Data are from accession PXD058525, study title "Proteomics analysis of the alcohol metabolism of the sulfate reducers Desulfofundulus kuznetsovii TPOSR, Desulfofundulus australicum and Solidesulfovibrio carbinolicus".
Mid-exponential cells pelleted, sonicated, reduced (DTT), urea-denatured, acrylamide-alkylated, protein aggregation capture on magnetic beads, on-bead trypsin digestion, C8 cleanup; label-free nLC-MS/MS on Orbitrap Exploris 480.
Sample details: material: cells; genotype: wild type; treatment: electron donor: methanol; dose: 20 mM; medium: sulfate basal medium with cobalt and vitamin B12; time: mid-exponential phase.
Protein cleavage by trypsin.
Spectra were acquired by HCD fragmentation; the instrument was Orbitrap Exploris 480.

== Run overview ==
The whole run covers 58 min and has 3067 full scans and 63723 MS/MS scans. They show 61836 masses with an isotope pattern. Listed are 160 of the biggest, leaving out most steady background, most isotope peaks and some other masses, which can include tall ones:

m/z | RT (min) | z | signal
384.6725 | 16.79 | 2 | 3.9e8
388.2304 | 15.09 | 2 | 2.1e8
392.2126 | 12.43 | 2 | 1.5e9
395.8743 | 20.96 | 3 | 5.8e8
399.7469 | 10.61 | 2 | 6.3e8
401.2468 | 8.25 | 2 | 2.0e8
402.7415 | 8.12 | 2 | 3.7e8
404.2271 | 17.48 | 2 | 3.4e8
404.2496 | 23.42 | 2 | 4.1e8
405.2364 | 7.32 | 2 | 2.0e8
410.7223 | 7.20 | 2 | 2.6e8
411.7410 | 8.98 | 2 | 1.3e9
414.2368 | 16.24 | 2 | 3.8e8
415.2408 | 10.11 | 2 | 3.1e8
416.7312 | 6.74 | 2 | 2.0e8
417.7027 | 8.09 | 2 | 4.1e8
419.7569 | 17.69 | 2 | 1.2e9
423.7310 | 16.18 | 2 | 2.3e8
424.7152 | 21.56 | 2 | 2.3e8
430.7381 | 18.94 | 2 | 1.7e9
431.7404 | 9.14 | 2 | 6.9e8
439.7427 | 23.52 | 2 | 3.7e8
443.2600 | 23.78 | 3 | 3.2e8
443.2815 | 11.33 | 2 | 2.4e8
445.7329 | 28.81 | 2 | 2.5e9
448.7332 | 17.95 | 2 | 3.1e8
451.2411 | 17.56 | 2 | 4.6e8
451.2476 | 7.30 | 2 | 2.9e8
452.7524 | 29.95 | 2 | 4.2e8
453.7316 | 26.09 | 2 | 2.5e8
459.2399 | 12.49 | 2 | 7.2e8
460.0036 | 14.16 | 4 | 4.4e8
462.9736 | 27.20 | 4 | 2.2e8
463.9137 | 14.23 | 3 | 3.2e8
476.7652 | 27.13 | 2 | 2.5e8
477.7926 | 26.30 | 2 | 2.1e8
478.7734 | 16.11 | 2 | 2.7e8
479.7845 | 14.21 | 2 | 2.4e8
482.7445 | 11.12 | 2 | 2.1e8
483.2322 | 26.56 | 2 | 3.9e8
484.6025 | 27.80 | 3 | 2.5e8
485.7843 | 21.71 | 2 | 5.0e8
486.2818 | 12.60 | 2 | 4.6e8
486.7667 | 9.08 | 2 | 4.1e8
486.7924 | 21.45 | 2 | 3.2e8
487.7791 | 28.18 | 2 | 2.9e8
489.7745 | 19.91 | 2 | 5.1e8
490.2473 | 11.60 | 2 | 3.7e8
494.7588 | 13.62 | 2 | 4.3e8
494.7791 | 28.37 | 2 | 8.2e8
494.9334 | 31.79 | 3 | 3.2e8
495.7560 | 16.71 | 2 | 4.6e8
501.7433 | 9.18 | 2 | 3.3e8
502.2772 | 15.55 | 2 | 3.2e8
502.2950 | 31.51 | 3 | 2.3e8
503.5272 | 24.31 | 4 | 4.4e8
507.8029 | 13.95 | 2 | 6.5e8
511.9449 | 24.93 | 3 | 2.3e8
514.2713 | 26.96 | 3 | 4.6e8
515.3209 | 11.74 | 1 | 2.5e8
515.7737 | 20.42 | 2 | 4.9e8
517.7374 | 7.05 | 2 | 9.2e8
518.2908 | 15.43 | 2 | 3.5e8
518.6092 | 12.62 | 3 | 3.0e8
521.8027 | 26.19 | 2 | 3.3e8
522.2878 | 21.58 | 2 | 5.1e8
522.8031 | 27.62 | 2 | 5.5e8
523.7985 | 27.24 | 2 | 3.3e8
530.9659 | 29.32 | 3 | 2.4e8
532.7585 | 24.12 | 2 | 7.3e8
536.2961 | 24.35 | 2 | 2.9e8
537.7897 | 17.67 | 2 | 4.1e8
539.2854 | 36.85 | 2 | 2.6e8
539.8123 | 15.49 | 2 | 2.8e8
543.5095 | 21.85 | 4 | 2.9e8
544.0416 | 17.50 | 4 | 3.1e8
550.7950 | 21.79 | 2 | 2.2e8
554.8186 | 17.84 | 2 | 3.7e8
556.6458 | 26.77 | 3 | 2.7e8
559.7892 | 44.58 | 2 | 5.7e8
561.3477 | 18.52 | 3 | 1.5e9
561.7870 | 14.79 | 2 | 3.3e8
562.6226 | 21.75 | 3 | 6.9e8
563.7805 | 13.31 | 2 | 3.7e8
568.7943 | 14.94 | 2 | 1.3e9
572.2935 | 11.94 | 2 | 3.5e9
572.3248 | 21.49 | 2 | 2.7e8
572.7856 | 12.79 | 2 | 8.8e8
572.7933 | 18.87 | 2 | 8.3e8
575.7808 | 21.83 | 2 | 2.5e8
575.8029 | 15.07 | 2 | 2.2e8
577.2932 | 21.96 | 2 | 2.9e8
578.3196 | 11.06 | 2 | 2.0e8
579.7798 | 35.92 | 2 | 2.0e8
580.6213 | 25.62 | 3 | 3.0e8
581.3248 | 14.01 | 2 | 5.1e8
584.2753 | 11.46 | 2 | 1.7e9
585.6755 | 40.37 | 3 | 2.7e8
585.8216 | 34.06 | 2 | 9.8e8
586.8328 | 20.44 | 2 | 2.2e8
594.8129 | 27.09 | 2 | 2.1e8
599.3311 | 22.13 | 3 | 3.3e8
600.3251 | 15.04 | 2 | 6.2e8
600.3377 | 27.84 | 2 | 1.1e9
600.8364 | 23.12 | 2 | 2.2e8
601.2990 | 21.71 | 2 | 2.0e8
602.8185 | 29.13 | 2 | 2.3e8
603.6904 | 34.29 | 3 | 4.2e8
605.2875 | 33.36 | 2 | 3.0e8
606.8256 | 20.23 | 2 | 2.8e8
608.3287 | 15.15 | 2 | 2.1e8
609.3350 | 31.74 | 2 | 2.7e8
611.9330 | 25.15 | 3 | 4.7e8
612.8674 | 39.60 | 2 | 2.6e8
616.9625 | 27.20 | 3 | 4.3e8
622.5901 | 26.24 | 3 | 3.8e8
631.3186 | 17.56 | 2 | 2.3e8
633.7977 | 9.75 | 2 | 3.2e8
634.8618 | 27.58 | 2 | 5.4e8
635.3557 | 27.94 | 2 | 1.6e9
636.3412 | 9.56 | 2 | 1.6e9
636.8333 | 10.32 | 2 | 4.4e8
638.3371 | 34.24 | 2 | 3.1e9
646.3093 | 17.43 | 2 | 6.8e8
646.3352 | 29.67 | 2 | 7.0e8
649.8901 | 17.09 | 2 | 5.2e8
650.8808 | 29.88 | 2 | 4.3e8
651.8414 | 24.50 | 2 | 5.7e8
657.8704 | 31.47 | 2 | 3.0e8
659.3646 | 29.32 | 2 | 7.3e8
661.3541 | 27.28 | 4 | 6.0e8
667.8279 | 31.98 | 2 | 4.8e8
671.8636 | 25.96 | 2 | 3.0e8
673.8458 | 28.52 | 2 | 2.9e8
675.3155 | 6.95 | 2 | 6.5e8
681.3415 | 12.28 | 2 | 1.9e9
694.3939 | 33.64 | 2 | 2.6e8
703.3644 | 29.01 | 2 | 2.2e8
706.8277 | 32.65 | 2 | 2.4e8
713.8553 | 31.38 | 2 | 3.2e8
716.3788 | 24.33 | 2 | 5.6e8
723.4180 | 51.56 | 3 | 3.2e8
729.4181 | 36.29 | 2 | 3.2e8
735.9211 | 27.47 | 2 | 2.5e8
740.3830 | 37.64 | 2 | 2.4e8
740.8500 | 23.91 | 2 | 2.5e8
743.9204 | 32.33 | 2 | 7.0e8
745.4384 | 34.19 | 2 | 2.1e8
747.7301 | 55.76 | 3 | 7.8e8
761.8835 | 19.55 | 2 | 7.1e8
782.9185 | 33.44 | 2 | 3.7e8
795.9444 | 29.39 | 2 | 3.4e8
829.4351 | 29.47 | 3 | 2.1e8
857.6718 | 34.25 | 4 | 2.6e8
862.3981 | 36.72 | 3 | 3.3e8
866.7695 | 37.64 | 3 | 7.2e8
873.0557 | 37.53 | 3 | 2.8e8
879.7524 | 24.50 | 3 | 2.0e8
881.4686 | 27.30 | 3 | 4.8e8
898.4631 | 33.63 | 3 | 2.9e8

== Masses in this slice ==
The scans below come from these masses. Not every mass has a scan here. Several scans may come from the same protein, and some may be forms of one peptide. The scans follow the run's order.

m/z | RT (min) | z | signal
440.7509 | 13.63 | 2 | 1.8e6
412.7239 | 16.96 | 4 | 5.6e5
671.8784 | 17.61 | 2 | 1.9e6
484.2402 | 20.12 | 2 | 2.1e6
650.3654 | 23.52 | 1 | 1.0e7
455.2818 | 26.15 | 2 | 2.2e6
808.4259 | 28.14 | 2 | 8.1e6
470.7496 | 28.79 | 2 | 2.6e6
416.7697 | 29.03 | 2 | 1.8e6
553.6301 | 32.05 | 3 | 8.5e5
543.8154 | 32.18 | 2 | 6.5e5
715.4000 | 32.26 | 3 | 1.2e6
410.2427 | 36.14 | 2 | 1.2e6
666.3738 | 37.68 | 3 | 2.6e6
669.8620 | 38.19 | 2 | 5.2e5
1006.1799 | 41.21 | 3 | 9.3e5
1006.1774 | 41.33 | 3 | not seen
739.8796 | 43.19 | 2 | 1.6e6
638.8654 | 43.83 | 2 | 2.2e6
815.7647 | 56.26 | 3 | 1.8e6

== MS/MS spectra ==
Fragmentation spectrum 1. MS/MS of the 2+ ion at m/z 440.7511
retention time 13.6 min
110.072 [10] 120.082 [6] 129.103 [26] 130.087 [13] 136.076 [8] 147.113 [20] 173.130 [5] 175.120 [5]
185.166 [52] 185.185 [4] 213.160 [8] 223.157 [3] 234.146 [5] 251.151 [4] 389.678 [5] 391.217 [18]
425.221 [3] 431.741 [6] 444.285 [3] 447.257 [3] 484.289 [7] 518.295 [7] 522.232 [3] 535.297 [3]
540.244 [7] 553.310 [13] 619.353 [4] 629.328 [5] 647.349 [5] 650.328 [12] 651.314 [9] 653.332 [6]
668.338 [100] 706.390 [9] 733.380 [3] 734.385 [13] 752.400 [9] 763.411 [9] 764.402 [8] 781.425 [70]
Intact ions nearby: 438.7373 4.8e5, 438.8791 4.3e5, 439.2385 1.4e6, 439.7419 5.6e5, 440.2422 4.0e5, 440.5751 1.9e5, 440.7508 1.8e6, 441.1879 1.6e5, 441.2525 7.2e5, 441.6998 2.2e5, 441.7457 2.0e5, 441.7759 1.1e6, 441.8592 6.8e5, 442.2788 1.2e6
Interpreted peaks: 175.120 -> y1, 668.338 -> y6, 781.425 -> y7, 391.217 -> y7²⁺, 213.160 -> b2, 447.257 -> b4, 706.390 -> b7, 650.328 -> y6-H2O, 651.314 -> y6-NH3, 763.411 -> y7-H2O, 764.402 -> y7-NH3, 185.166 -> a2, 431.741 -> precursor-H2O²⁺, 120.082 -> imm(F)
Proposed sequence: VLFSSTAR
Match probability: 35%

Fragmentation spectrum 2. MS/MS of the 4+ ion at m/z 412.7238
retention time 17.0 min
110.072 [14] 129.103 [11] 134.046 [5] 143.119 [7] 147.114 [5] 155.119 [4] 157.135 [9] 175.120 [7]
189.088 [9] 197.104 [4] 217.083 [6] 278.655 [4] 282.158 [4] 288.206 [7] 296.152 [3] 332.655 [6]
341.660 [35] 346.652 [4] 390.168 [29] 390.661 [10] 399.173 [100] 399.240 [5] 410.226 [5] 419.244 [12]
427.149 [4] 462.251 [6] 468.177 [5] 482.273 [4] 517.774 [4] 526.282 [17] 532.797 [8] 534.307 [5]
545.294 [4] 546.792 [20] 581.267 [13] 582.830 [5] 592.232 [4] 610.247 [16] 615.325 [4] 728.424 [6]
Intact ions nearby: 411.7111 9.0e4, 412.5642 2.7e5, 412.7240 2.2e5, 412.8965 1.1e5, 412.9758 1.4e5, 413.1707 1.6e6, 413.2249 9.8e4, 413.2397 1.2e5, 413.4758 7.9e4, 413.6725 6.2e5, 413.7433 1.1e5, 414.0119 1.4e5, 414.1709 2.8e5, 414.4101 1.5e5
Interpreted peaks: 175.120 -> y1, 288.206 -> y2, 419.244 -> y3, 278.655 -> y4²⁺, 482.273 -> b9²⁺, 546.792 -> b10²⁺, 615.325 -> b11²⁺, 197.104 -> b2-NH3, 110.072 -> imm(H)
Proposed sequence: GRPGWRPVGEHMLR
Match probability: 90%

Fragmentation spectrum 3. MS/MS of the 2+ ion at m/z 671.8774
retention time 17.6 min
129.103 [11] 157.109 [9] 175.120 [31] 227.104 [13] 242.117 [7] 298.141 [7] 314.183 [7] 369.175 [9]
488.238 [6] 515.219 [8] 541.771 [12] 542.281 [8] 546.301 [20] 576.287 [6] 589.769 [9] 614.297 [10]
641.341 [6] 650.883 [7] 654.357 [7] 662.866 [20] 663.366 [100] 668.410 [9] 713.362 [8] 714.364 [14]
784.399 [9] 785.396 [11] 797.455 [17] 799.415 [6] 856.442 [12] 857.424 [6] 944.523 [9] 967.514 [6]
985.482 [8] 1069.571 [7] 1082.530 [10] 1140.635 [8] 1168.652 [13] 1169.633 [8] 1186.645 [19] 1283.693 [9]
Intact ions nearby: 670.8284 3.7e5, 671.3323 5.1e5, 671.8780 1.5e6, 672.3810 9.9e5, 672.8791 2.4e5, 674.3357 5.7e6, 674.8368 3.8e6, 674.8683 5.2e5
Interpreted peaks: 175.120 -> y1, 546.301 -> y5, 944.523 -> y9, 1186.645 -> y11, 668.410 -> b6, 797.455 -> b7, 1069.571 -> b10, 1168.652 -> b11, 157.109 -> y1-H2O, 314.183 -> y3-NH3, 1169.633 -> y11-NH3, 662.866 -> precursor-H2O²⁺, 663.366 -> precursor-NH3²⁺
Proposed sequence: REIGVLESQGVR
Match probability: 99%

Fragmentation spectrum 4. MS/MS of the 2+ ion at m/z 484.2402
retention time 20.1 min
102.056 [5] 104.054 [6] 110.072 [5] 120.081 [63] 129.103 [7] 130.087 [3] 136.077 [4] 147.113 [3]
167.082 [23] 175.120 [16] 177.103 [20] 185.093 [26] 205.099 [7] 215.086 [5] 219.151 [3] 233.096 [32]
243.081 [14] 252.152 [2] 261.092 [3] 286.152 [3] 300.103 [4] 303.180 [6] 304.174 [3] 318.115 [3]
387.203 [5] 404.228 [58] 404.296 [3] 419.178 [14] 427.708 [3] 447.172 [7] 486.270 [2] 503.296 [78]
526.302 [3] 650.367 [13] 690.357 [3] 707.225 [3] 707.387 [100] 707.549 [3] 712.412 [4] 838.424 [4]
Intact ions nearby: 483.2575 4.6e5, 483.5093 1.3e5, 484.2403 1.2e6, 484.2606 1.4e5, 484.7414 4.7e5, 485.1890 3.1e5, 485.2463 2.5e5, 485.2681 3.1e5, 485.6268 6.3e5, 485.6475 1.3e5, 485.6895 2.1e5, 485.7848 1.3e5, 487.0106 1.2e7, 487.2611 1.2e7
Interpreted peaks: 175.120 -> y1, 303.180 -> y2, 404.228 -> y3, 503.296 -> y4, 252.152 -> y4²⁺, 650.367 -> y5, 707.387 -> y6, 838.424 -> y7, 261.092 -> b2, 318.115 -> b3, 286.152 -> y2-NH3, 387.203 -> y3-NH3, 486.270 -> y4-NH3, 690.357 -> y6-NH3, 243.081 -> b2-H2O, 300.103 -> b3-H2O, 447.172 -> b4-H2O, 102.056 -> a1, 233.096 -> a2, 177.103 -> int(GF-CO), 205.099 -> int(GF), 104.054 -> imm(M), 120.081 -> imm(F)
Proposed sequence: EMGFVTQR
Match probability: 99%

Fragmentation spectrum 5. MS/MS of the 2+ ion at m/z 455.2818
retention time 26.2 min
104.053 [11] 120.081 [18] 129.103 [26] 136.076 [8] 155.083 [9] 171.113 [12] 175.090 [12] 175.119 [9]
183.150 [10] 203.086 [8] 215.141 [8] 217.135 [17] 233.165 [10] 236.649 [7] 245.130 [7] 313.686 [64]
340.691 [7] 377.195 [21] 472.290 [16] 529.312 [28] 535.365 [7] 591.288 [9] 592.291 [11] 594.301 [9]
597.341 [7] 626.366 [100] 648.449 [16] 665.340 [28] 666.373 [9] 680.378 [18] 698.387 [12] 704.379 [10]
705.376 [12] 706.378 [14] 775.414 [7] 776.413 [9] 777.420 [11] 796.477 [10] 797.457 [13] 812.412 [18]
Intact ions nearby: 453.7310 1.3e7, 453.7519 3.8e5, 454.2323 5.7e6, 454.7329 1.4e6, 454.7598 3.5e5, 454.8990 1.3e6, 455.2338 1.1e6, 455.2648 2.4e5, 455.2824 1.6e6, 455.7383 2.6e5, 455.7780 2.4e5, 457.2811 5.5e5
Interpreted peaks: 175.119 -> y1, 472.290 -> y4, 236.649 -> y4²⁺, 529.312 -> y5, 626.366 -> y6, 313.686 -> y6²⁺, 796.477 -> y8, 171.113 -> b2
Proposed sequence: LGLPGPSLR
Match probability: 99%

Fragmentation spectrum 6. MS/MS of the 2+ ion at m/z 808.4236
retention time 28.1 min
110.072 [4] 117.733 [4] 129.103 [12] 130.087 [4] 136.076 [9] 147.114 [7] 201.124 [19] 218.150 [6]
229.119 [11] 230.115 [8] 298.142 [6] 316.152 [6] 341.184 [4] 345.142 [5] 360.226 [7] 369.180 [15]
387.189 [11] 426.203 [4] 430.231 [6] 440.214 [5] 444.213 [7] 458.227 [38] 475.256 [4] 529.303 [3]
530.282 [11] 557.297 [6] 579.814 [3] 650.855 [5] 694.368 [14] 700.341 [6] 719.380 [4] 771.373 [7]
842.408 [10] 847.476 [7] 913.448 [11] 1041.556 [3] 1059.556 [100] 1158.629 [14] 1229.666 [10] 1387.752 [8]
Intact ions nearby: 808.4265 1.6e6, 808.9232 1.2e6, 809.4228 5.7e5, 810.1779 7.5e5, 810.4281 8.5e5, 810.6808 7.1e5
Interpreted peaks: 147.114 -> y1, 218.150 -> y2, 360.226 -> y4, 475.256 -> y5, 719.380 -> y7, 847.476 -> y8, 1059.556 -> y10, 530.282 -> y10²⁺, 1158.629 -> y11, 579.814 -> y11²⁺, 1229.666 -> y12, 650.855 -> y13²⁺, 694.368 -> y14²⁺, 229.119 -> b2, 316.152 -> b3, 387.189 -> b4, 458.227 -> b5, 557.297 -> b6, 129.103 -> y1-H2O, 130.087 -> y1-NH3, 1041.556 -> y10-H2O, 298.142 -> b3-H2O, 369.180 -> b4-H2O, 440.214 -> b5-H2O, 201.124 -> a2, 430.231 -> a5, 529.303 -> a6, 230.115 -> int(SAA), 341.184 -> int(PDK), 700.341 -> int(PDKLMD)
Proposed sequence: DISAAVPDKLMDAAAK
Match probability: 99%

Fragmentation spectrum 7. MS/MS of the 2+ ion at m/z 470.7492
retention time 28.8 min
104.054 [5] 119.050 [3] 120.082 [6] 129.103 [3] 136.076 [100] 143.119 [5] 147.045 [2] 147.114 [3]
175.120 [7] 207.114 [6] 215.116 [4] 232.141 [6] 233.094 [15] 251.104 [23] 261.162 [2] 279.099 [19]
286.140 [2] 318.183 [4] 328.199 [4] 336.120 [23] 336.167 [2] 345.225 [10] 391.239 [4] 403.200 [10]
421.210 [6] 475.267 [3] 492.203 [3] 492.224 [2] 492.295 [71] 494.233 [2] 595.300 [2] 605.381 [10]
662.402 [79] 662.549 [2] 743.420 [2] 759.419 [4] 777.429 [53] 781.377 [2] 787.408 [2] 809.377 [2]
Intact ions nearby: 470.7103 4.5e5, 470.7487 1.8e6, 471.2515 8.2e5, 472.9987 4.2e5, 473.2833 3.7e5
Interpreted peaks: 175.120 -> y1, 232.141 -> y2, 345.225 -> y3, 492.295 -> y4, 605.381 -> y5, 662.402 -> y6, 777.429 -> y7, 279.099 -> b2, 336.120 -> b3, 215.116 -> y2-NH3, 328.199 -> y3-NH3, 475.267 -> y4-NH3, 759.419 -> y7-H2O, 251.104 -> a2, 261.162 -> int(IF), 286.140 -> int(DGI), 318.183 -> int(GIF), 120.082 -> imm(F), 136.076 -> imm(Y)
Proposed sequence: YDGIFLGR
Match probability: 99%

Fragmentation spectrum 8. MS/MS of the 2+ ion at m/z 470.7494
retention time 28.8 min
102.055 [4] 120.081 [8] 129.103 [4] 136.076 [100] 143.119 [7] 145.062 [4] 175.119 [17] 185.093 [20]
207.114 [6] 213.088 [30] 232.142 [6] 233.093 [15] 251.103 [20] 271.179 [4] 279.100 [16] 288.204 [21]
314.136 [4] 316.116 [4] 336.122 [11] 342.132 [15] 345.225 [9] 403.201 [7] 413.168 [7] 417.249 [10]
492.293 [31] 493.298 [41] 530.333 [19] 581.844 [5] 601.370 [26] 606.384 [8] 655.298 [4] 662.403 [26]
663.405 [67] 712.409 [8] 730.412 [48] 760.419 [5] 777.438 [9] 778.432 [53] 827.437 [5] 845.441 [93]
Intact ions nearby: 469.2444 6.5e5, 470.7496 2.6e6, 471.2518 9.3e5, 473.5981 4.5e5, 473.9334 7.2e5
The same precursor as scan 7 and at about the same time. Shared peaks include that scan's b2, b3, y1, y2, y3, y4, y6 and y7.
Interpreted peaks: 175.119 -> y1, 232.142 -> y2, 345.225 -> y3, 492.293 -> y4, 662.403 -> y6, 777.438 -> y7, 279.100 -> b2, 336.122 -> b3, 251.103 -> a2, 120.081 -> imm(F), 136.076 -> imm(Y)
Proposed sequence: YDGIFLGR
Match probability: 99%

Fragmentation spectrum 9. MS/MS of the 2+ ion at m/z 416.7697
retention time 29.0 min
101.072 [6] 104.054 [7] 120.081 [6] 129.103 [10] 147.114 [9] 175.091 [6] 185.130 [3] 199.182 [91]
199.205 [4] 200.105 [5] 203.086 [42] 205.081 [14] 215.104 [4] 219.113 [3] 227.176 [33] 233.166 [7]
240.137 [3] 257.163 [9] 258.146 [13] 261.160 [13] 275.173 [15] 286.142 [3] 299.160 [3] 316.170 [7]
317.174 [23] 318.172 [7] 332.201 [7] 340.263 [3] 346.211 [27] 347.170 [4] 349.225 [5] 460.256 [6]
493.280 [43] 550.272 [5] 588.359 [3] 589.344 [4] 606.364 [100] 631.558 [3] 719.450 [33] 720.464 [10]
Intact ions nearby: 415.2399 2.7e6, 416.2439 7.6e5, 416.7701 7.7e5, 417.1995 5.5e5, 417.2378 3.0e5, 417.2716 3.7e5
Interpreted peaks: 147.114 -> y1, 275.173 -> y2, 346.211 -> y3, 493.280 -> y4, 606.364 -> y5, 719.450 -> y6, 227.176 -> b2, 340.263 -> b3, 129.103 -> y1-H2O, 257.163 -> y2-H2O, 258.146 -> y2-NH3, 589.344 -> y5-NH3, 199.182 -> a2, 200.105 -> int(AQ), 219.113 -> int(FA), 233.166 -> int(LF-CO), 261.160 -> int(LF), 332.201 -> int(LFA), 460.256 -> int(LFAQ), 101.072 -> imm(Q), 120.081 -> imm(F)
Proposed sequence: LLLFAQK
Match probability: 99%

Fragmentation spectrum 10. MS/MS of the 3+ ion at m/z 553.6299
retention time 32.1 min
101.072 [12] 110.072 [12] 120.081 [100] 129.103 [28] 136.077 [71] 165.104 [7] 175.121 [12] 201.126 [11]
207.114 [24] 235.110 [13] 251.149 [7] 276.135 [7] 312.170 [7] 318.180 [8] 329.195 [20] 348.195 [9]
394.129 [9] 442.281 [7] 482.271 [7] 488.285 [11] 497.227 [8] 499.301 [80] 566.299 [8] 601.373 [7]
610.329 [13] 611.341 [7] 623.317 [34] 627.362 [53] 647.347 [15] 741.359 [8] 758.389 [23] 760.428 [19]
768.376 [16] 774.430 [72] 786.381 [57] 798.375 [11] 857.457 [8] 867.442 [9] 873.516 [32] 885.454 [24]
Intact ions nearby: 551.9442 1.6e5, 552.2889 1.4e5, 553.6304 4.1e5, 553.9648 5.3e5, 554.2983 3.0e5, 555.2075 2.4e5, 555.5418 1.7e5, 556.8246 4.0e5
Interpreted peaks: 175.121 -> y1, 329.195 -> y3, 165.104 -> y3²⁺, 442.281 -> y4, 499.301 -> y5, 627.362 -> y6, 774.430 -> y7, 251.149 -> b2, 566.299 -> b5, 623.317 -> b6, 786.381 -> b7, 885.454 -> b8, 312.170 -> y3-NH3, 482.271 -> y5-NH3, 610.329 -> y6-NH3, 768.376 -> b7-H2O, 867.442 -> b8-H2O, 758.389 -> a7, 857.457 -> a8, 201.126 -> int(TV), 276.135 -> int(FQ), 101.072 -> imm(Q), 110.072 -> imm(H), 120.081 -> imm(F), 136.077 -> imm(Y)
Proposed sequence: HLTVDGYVFQGLGPR
Match probability: 99%

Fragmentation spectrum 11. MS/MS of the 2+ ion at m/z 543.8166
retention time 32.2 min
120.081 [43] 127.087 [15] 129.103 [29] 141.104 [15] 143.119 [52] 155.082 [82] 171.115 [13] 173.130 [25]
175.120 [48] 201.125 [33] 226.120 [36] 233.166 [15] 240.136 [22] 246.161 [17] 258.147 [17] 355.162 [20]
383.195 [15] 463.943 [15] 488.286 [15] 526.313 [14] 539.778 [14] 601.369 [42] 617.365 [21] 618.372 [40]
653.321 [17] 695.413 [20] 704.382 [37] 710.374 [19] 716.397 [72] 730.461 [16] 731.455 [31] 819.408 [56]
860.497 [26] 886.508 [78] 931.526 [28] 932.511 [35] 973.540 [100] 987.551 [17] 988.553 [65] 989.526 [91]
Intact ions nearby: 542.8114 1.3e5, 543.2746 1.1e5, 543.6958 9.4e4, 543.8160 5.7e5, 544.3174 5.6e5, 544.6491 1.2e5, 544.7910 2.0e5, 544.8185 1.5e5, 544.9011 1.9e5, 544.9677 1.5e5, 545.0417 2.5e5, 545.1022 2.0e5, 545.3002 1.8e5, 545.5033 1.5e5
Interpreted peaks: 175.120 -> y1, 246.161 -> y2, 488.286 -> y4, 601.369 -> y5, 716.397 -> y6, 886.508 -> y8, 973.540 -> y9, 201.125 -> b2, 258.147 -> b3, 240.136 -> b3-H2O, 173.130 -> a2
Proposed sequence: ISGIDLLEAR
Match probability: 99%

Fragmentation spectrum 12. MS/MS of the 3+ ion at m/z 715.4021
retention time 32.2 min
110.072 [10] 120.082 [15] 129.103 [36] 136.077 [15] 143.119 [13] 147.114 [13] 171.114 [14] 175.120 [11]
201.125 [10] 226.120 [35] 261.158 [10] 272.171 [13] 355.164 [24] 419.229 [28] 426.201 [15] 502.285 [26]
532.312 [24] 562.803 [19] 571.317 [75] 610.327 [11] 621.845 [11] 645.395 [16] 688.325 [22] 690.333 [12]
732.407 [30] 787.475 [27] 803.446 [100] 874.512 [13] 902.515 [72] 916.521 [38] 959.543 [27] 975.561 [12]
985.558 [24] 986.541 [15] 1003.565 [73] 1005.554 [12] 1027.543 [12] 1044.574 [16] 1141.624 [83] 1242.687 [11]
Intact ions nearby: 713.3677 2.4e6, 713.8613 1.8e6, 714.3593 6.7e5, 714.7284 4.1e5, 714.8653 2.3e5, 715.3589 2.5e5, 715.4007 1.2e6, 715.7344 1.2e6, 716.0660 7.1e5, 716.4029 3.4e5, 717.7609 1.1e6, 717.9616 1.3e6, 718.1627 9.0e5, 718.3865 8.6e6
Interpreted peaks: 147.114 -> y1, 261.158 -> y2, 419.229 -> y4, 532.312 -> y5, 645.395 -> y6, 787.475 -> y8, 916.521 -> y9, 1044.574 -> y10, 1141.624 -> y11, 571.317 -> y11²⁺, 1242.687 -> y12, 621.845 -> y12²⁺, 732.407 -> b6, 803.446 -> b7, 902.515 -> b8, 1003.565 -> b9, 502.285 -> b9²⁺, 129.103 -> y1-H2O, 1027.543 -> y10-NH3, 562.803 -> y11-NH3²⁺, 985.558 -> b9-H2O, 986.541 -> b9-NH3, 143.119 -> int(AV-CO), 171.114 -> int(AV), 201.125 -> int(VT), 226.120 -> int(PQ), 355.164 -> int(PQE), 426.201 -> int(PQEA), 610.327 -> int(PQEAAI), 136.077 -> imm(Y)
Proposed sequence: LRYDALAVTPQEAAILSANK
Match probability: 99%

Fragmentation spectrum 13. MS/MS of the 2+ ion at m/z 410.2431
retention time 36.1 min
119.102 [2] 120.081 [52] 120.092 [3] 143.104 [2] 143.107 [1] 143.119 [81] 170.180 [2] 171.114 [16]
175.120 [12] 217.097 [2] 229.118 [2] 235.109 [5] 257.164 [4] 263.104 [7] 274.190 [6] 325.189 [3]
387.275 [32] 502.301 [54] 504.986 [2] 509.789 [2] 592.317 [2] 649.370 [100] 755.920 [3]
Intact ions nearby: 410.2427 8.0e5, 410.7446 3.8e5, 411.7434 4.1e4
Interpreted peaks: 175.120 -> y1, 274.190 -> y2, 387.275 -> y3, 502.301 -> y4, 649.370 -> y5, 325.189 -> y5²⁺, 171.114 -> b2, 257.164 -> y2-NH3, 143.119 -> a2, 229.118 -> int(DL), 235.109 -> int(FD-CO), 263.104 -> int(FD), 120.081 -> imm(F)
Proposed sequence: GLFDLVR
Match probability: 99%

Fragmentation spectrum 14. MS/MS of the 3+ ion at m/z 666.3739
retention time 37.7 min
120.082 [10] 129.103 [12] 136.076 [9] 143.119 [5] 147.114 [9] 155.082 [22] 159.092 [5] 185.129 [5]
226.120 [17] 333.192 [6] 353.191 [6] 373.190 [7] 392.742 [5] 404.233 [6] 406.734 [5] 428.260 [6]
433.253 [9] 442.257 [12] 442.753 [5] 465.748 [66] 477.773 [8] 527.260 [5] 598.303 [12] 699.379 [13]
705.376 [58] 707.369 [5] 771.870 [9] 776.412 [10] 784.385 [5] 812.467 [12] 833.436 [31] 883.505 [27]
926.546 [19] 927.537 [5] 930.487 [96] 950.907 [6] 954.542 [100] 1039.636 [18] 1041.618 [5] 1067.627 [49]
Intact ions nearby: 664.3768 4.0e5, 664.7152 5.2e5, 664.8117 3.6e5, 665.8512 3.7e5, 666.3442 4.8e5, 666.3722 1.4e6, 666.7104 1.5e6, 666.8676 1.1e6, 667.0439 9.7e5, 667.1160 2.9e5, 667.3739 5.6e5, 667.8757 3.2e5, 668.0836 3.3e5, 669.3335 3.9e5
Interpreted peaks: 147.114 -> y1, 333.192 -> y2, 404.233 -> y3, 705.376 -> y6, 353.191 -> y6²⁺, 776.412 -> y7, 833.436 -> y8, 930.487 -> y9, 465.748 -> y9²⁺, 699.379 -> b6, 812.467 -> b7, 406.734 -> b7²⁺, 883.505 -> b8, 442.257 -> b8²⁺, 954.542 -> b9, 477.773 -> b9²⁺, 1067.627 -> b10, 129.103 -> y1-H2O, 433.253 -> b8-H2O²⁺, 926.546 -> a9, 1039.636 -> a10, 155.082 -> int(PG), 185.129 -> int(LA), 226.120 -> int(PGA), 373.190 -> int(APGF), 527.260 -> int(PGAPGF), 120.082 -> imm(F), 159.092 -> imm(W)
Proposed sequence: TVNRLDLAALPGAPGFAWK
Match probability: 99%

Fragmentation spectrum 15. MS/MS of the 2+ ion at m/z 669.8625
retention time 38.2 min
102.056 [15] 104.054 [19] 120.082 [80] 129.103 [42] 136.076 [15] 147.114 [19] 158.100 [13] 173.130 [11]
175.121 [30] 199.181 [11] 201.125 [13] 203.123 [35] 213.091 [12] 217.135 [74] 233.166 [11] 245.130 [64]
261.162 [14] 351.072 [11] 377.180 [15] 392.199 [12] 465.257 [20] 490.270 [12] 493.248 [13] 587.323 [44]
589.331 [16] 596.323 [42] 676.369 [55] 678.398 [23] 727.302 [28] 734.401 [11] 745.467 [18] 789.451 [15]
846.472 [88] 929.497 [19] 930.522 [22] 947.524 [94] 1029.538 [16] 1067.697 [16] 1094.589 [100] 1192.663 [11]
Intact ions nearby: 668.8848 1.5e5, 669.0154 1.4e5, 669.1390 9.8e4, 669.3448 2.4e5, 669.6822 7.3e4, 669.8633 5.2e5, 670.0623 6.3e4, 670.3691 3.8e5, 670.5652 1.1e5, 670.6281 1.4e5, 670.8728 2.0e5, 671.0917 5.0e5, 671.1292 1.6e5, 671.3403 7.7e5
Interpreted peaks: 175.121 -> y1, 377.180 -> y3, 490.270 -> y4, 589.331 -> y5, 676.369 -> y6, 789.451 -> y7, 846.472 -> y8, 947.524 -> y9, 1094.589 -> y10, 596.323 -> y11²⁺, 245.130 -> b2, 392.199 -> b3, 493.248 -> b4, 465.257 -> y9-H2O²⁺, 587.323 -> y11-H2O²⁺, 217.135 -> a2, 173.130 -> int(LS-CO), 201.125 -> int(LS), 120.082 -> imm(F)
Proposed sequence: FPFTGLSVISDR
Match probability: 99%

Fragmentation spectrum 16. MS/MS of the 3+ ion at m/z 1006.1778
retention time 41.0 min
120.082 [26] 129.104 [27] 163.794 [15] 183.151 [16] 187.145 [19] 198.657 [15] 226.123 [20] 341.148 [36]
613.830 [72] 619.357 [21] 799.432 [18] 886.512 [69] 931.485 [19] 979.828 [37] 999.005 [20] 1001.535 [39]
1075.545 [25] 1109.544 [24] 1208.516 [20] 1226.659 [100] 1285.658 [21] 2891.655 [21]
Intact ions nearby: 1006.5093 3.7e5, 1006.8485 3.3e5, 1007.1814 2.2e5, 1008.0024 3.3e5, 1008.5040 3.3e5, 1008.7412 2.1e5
Interpreted peaks: 619.357 -> y5, 886.512 -> y8, 1001.535 -> y9, 1226.659 -> y11, 613.830 -> y11²⁺, 1075.545 -> b10, 1285.658 -> b12, 129.104 -> y1-H2O, 341.148 -> int(PQD), 120.082 -> imm(F)
Proposed sequence: IGENFTAKVDPLDENFPQDPAVEVMLK
Match probability: 60%

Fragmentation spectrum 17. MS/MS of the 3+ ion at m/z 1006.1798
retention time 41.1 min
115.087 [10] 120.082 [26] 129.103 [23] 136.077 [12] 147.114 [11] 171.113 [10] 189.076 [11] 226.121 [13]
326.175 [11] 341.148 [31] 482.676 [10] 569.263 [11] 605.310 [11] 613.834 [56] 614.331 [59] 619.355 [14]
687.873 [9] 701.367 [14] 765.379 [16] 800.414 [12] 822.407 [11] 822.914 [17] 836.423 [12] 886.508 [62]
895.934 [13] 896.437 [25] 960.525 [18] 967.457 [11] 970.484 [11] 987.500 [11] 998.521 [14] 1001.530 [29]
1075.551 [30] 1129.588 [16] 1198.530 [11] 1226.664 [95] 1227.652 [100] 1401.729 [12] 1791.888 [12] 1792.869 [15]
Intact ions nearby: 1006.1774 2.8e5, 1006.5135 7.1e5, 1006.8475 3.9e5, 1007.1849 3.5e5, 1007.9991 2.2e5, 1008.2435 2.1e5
Interpreted peaks: 147.114 -> y1, 619.355 -> y5, 886.508 -> y8, 1001.530 -> y9, 1129.588 -> y10, 1226.664 -> y11, 613.834 -> y11²⁺, 171.113 -> b2, 960.525 -> b9, 1075.551 -> b10, 765.379 -> b14²⁺, 822.407 -> b15²⁺, 895.934 -> b16²⁺, 129.103 -> y1-H2O, 605.310 -> y11-NH3²⁺, 226.121 -> int(PQ), 326.175 -> int(DPL), 341.148 -> int(PQD), 569.263 -> int(PLDEN), 120.082 -> imm(F), 614.331 -> y11²⁺ isotope, 822.914 -> b15²⁺ isotope, 896.437 -> b16²⁺ isotope
Proposed sequence: IGENFTAKVDPLDENFPQDPAVEVMLK
Match probability: 90%

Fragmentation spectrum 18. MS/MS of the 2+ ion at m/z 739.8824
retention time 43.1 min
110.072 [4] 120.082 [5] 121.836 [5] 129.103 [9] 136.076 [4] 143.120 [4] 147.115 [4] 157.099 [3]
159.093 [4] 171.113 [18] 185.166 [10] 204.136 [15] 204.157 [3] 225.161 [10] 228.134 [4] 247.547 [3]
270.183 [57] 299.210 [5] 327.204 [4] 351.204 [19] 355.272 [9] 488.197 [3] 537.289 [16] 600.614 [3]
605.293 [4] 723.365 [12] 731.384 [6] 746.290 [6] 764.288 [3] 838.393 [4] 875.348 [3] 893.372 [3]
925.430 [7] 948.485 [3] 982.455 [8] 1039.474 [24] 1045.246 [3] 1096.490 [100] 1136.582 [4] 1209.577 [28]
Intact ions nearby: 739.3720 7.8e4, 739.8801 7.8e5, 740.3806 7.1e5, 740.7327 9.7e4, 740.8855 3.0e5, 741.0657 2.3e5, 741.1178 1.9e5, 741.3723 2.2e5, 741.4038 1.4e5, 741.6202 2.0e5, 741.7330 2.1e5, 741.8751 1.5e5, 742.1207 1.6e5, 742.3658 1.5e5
Interpreted peaks: 147.115 -> y1, 204.136 -> y2, 351.204 -> y3, 537.289 -> y4, 723.365 -> y5, 838.393 -> y6, 925.430 -> y7, 982.455 -> y8, 1039.474 -> y9, 1096.490 -> y10, 1209.577 -> y11, 605.293 -> y11²⁺, 171.113 -> b2, 270.183 -> b3, 129.103 -> y1-H2O, 143.120 -> a2, 157.099 -> int(GV), 228.134 -> int(IGG), 327.204 -> int(GVIG), 488.197 -> int(DWW), 120.082 -> imm(F), 159.093 -> imm(W)
Proposed sequence: LGVIGGGSDWWFGK
Match probability: 99%

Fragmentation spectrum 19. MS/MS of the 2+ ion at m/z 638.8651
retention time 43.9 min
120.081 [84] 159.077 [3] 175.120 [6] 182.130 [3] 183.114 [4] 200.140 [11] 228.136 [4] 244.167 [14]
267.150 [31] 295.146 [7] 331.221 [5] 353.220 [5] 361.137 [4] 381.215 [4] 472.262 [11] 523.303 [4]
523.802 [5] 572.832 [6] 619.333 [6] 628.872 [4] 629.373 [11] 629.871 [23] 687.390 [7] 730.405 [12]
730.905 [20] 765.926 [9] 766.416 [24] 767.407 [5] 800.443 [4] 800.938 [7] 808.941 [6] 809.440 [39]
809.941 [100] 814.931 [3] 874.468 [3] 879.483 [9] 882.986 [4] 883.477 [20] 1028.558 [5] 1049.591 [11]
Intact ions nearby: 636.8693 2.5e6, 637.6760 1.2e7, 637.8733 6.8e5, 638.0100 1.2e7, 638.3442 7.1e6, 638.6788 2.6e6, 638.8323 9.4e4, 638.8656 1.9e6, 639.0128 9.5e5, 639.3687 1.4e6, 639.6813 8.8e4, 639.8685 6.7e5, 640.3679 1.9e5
Interpreted peaks: 244.167 -> y2, 472.262 -> y4, 619.333 -> y5, 879.483 -> y7, 1049.591 -> y9, 228.136 -> b2, 267.150 -> b3-H2O, 381.215 -> b4-NH3, 200.140 -> a2, 120.081 -> imm(F)
Proposed sequence: QVGLIFFPMPK
Match probability: 99%

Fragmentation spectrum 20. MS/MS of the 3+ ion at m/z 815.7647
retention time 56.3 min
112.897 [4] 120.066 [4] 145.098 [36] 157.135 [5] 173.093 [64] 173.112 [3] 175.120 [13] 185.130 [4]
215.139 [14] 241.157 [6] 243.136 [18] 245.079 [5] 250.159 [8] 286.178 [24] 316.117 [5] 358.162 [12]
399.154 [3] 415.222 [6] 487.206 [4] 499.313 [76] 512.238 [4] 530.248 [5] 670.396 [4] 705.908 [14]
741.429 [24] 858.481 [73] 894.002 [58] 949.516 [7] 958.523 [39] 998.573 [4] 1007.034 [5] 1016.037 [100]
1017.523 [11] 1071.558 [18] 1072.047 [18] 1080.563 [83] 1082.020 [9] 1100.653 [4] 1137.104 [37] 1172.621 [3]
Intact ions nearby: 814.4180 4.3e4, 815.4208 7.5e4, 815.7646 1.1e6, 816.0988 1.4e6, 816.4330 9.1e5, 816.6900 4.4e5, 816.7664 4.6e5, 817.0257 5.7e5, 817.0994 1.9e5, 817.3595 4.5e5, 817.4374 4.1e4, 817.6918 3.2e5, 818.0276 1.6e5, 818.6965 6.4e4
Interpreted peaks: 175.120 -> y1, 499.313 -> y4, 250.159 -> y4²⁺, 998.573 -> y9, 670.396 -> y12²⁺, 705.908 -> y13²⁺, 741.429 -> y14²⁺, 858.481 -> y16²⁺, 894.002 -> y17²⁺, 958.523 -> y18²⁺, 1016.037 -> y19²⁺, 1080.563 -> y20²⁺, 1137.104 -> y21²⁺, 1172.621 -> y22²⁺, 173.093 -> b2, 286.178 -> b3, 415.222 -> b4, 530.248 -> b5, 949.516 -> y18-H2O²⁺, 1007.034 -> y19-H2O²⁺, 1071.558 -> y20-H2O²⁺, 1072.047 -> y20-NH3²⁺, 512.238 -> b5-H2O, 145.098 -> a2, 157.135 -> int(AL-CO), 185.130 -> int(AL), 215.139 -> int(LE-CO), 243.136 -> int(LE), 245.079 -> int(ED), 316.117 -> int(DEA), 358.162 -> int(LED), 487.206 -> int(LEDE)
Proposed sequence: TALEDEASFAAEVLSLLADPARR
Match probability: 99%

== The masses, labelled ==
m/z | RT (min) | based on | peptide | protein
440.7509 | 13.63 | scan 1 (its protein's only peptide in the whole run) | VLFSSTAR (only a guess) | Molybdate transport system ATP-binding protein (A0A1M4Z404), if the peptide is right (rests on one peptide)
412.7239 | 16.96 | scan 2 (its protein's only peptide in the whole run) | GRPGWRPVGEHMLR | Uncharacterized protein (A0A4P6I6B0) (rests on one peptide)
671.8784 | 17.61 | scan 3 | REIGVLESQGVR | Glycosyl transferase (A0A4P6HG49)
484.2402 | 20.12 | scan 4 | EMGFVTQR | Glycosyl transferase (A0A4P6HG49)
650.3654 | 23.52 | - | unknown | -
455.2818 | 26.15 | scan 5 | LGLPGPSLR | ATP-grasp domain-containing protein (A0A4V0YRE1)
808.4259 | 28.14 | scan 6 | DISAAVPDKLMDAAAK | Uncharacterized protein (A0A4P6HMH2)
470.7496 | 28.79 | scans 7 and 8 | YDGIFLGR | Glycosyl transferase (A0A4P6HG49)
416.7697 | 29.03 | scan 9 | LLLFAQK | ATP-grasp domain-containing protein (A0A4V0YRE1)
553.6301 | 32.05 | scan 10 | HLTVDGYVFQGLGPR | ATP-grasp domain-containing protein (A0A4V0YRE1)
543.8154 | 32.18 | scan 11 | ISGIDLLEAR | ATP-grasp domain-containing protein (A0A4V0YRE1)
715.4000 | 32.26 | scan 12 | LRYDALAVTPQEAAILSANK | Uncharacterized protein (A0A4P6HMH2)
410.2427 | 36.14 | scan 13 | GLFDLVR | Glycosyl transferase (A0A4P6HG49)
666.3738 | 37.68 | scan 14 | TVNRLDLAALPGAPGFAWK | Uncharacterized protein (A0A4P6HMH2)
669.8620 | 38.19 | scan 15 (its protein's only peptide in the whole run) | FPFTGLSVISDR | Glycosyltransferase (A0A4P6HMB3) (rests on one peptide)
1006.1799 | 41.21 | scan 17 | IGENFTAKVDPLDENFPQDPAVEVMLK | Uncharacterized protein (A0A4P6HMH2)
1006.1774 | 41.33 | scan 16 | IGENFTAKVDPLDENFPQDPAVEVMLK (uncertain) | Uncharacterized protein (A0A4P6HMH2), if the peptide is right
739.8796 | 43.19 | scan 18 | LGVIGGGSDWWFGK | Glycosyl transferase (A0A4P6HG49)
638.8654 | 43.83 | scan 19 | QVGLIFFPMPK | Uncharacterized protein (A0A4P6HMH2)
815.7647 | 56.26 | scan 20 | TALEDEASFAAEVLSLLADPARR | Glycosyl transferase (A0A4P6HG49)

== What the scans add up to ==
- Scans 3, 4, 7, 8, 13, 18 and 20: 6 peptides of Glycosyl transferase (C3Y92_01145, A0A4P6HG49, Solidesulfovibrio carbinolicus). These scans cover residues 44-55, 219-226, 232-238, 252-265, 342-364 and 387-394 of its 394 residues.
- Scans 5, 9, 10 and 11: 4 peptides of ATP-grasp domain-containing protein (C3Y92_09185, A0A4V0YRE1, Solidesulfovibrio carbinolicus). These scans cover residues 52-58, 83-91, 184-198 and 336-345 of its 405 residues.
- Scans 6, 12, 14, 17 and 19: 5 peptides of Uncharacterized protein (C3Y92_12070, A0A4P6HMH2, Solidesulfovibrio carbinolicus). These scans cover residues 103-122, 147-173 and 240-285 of its 285 residues. Scan 16 may belong here too.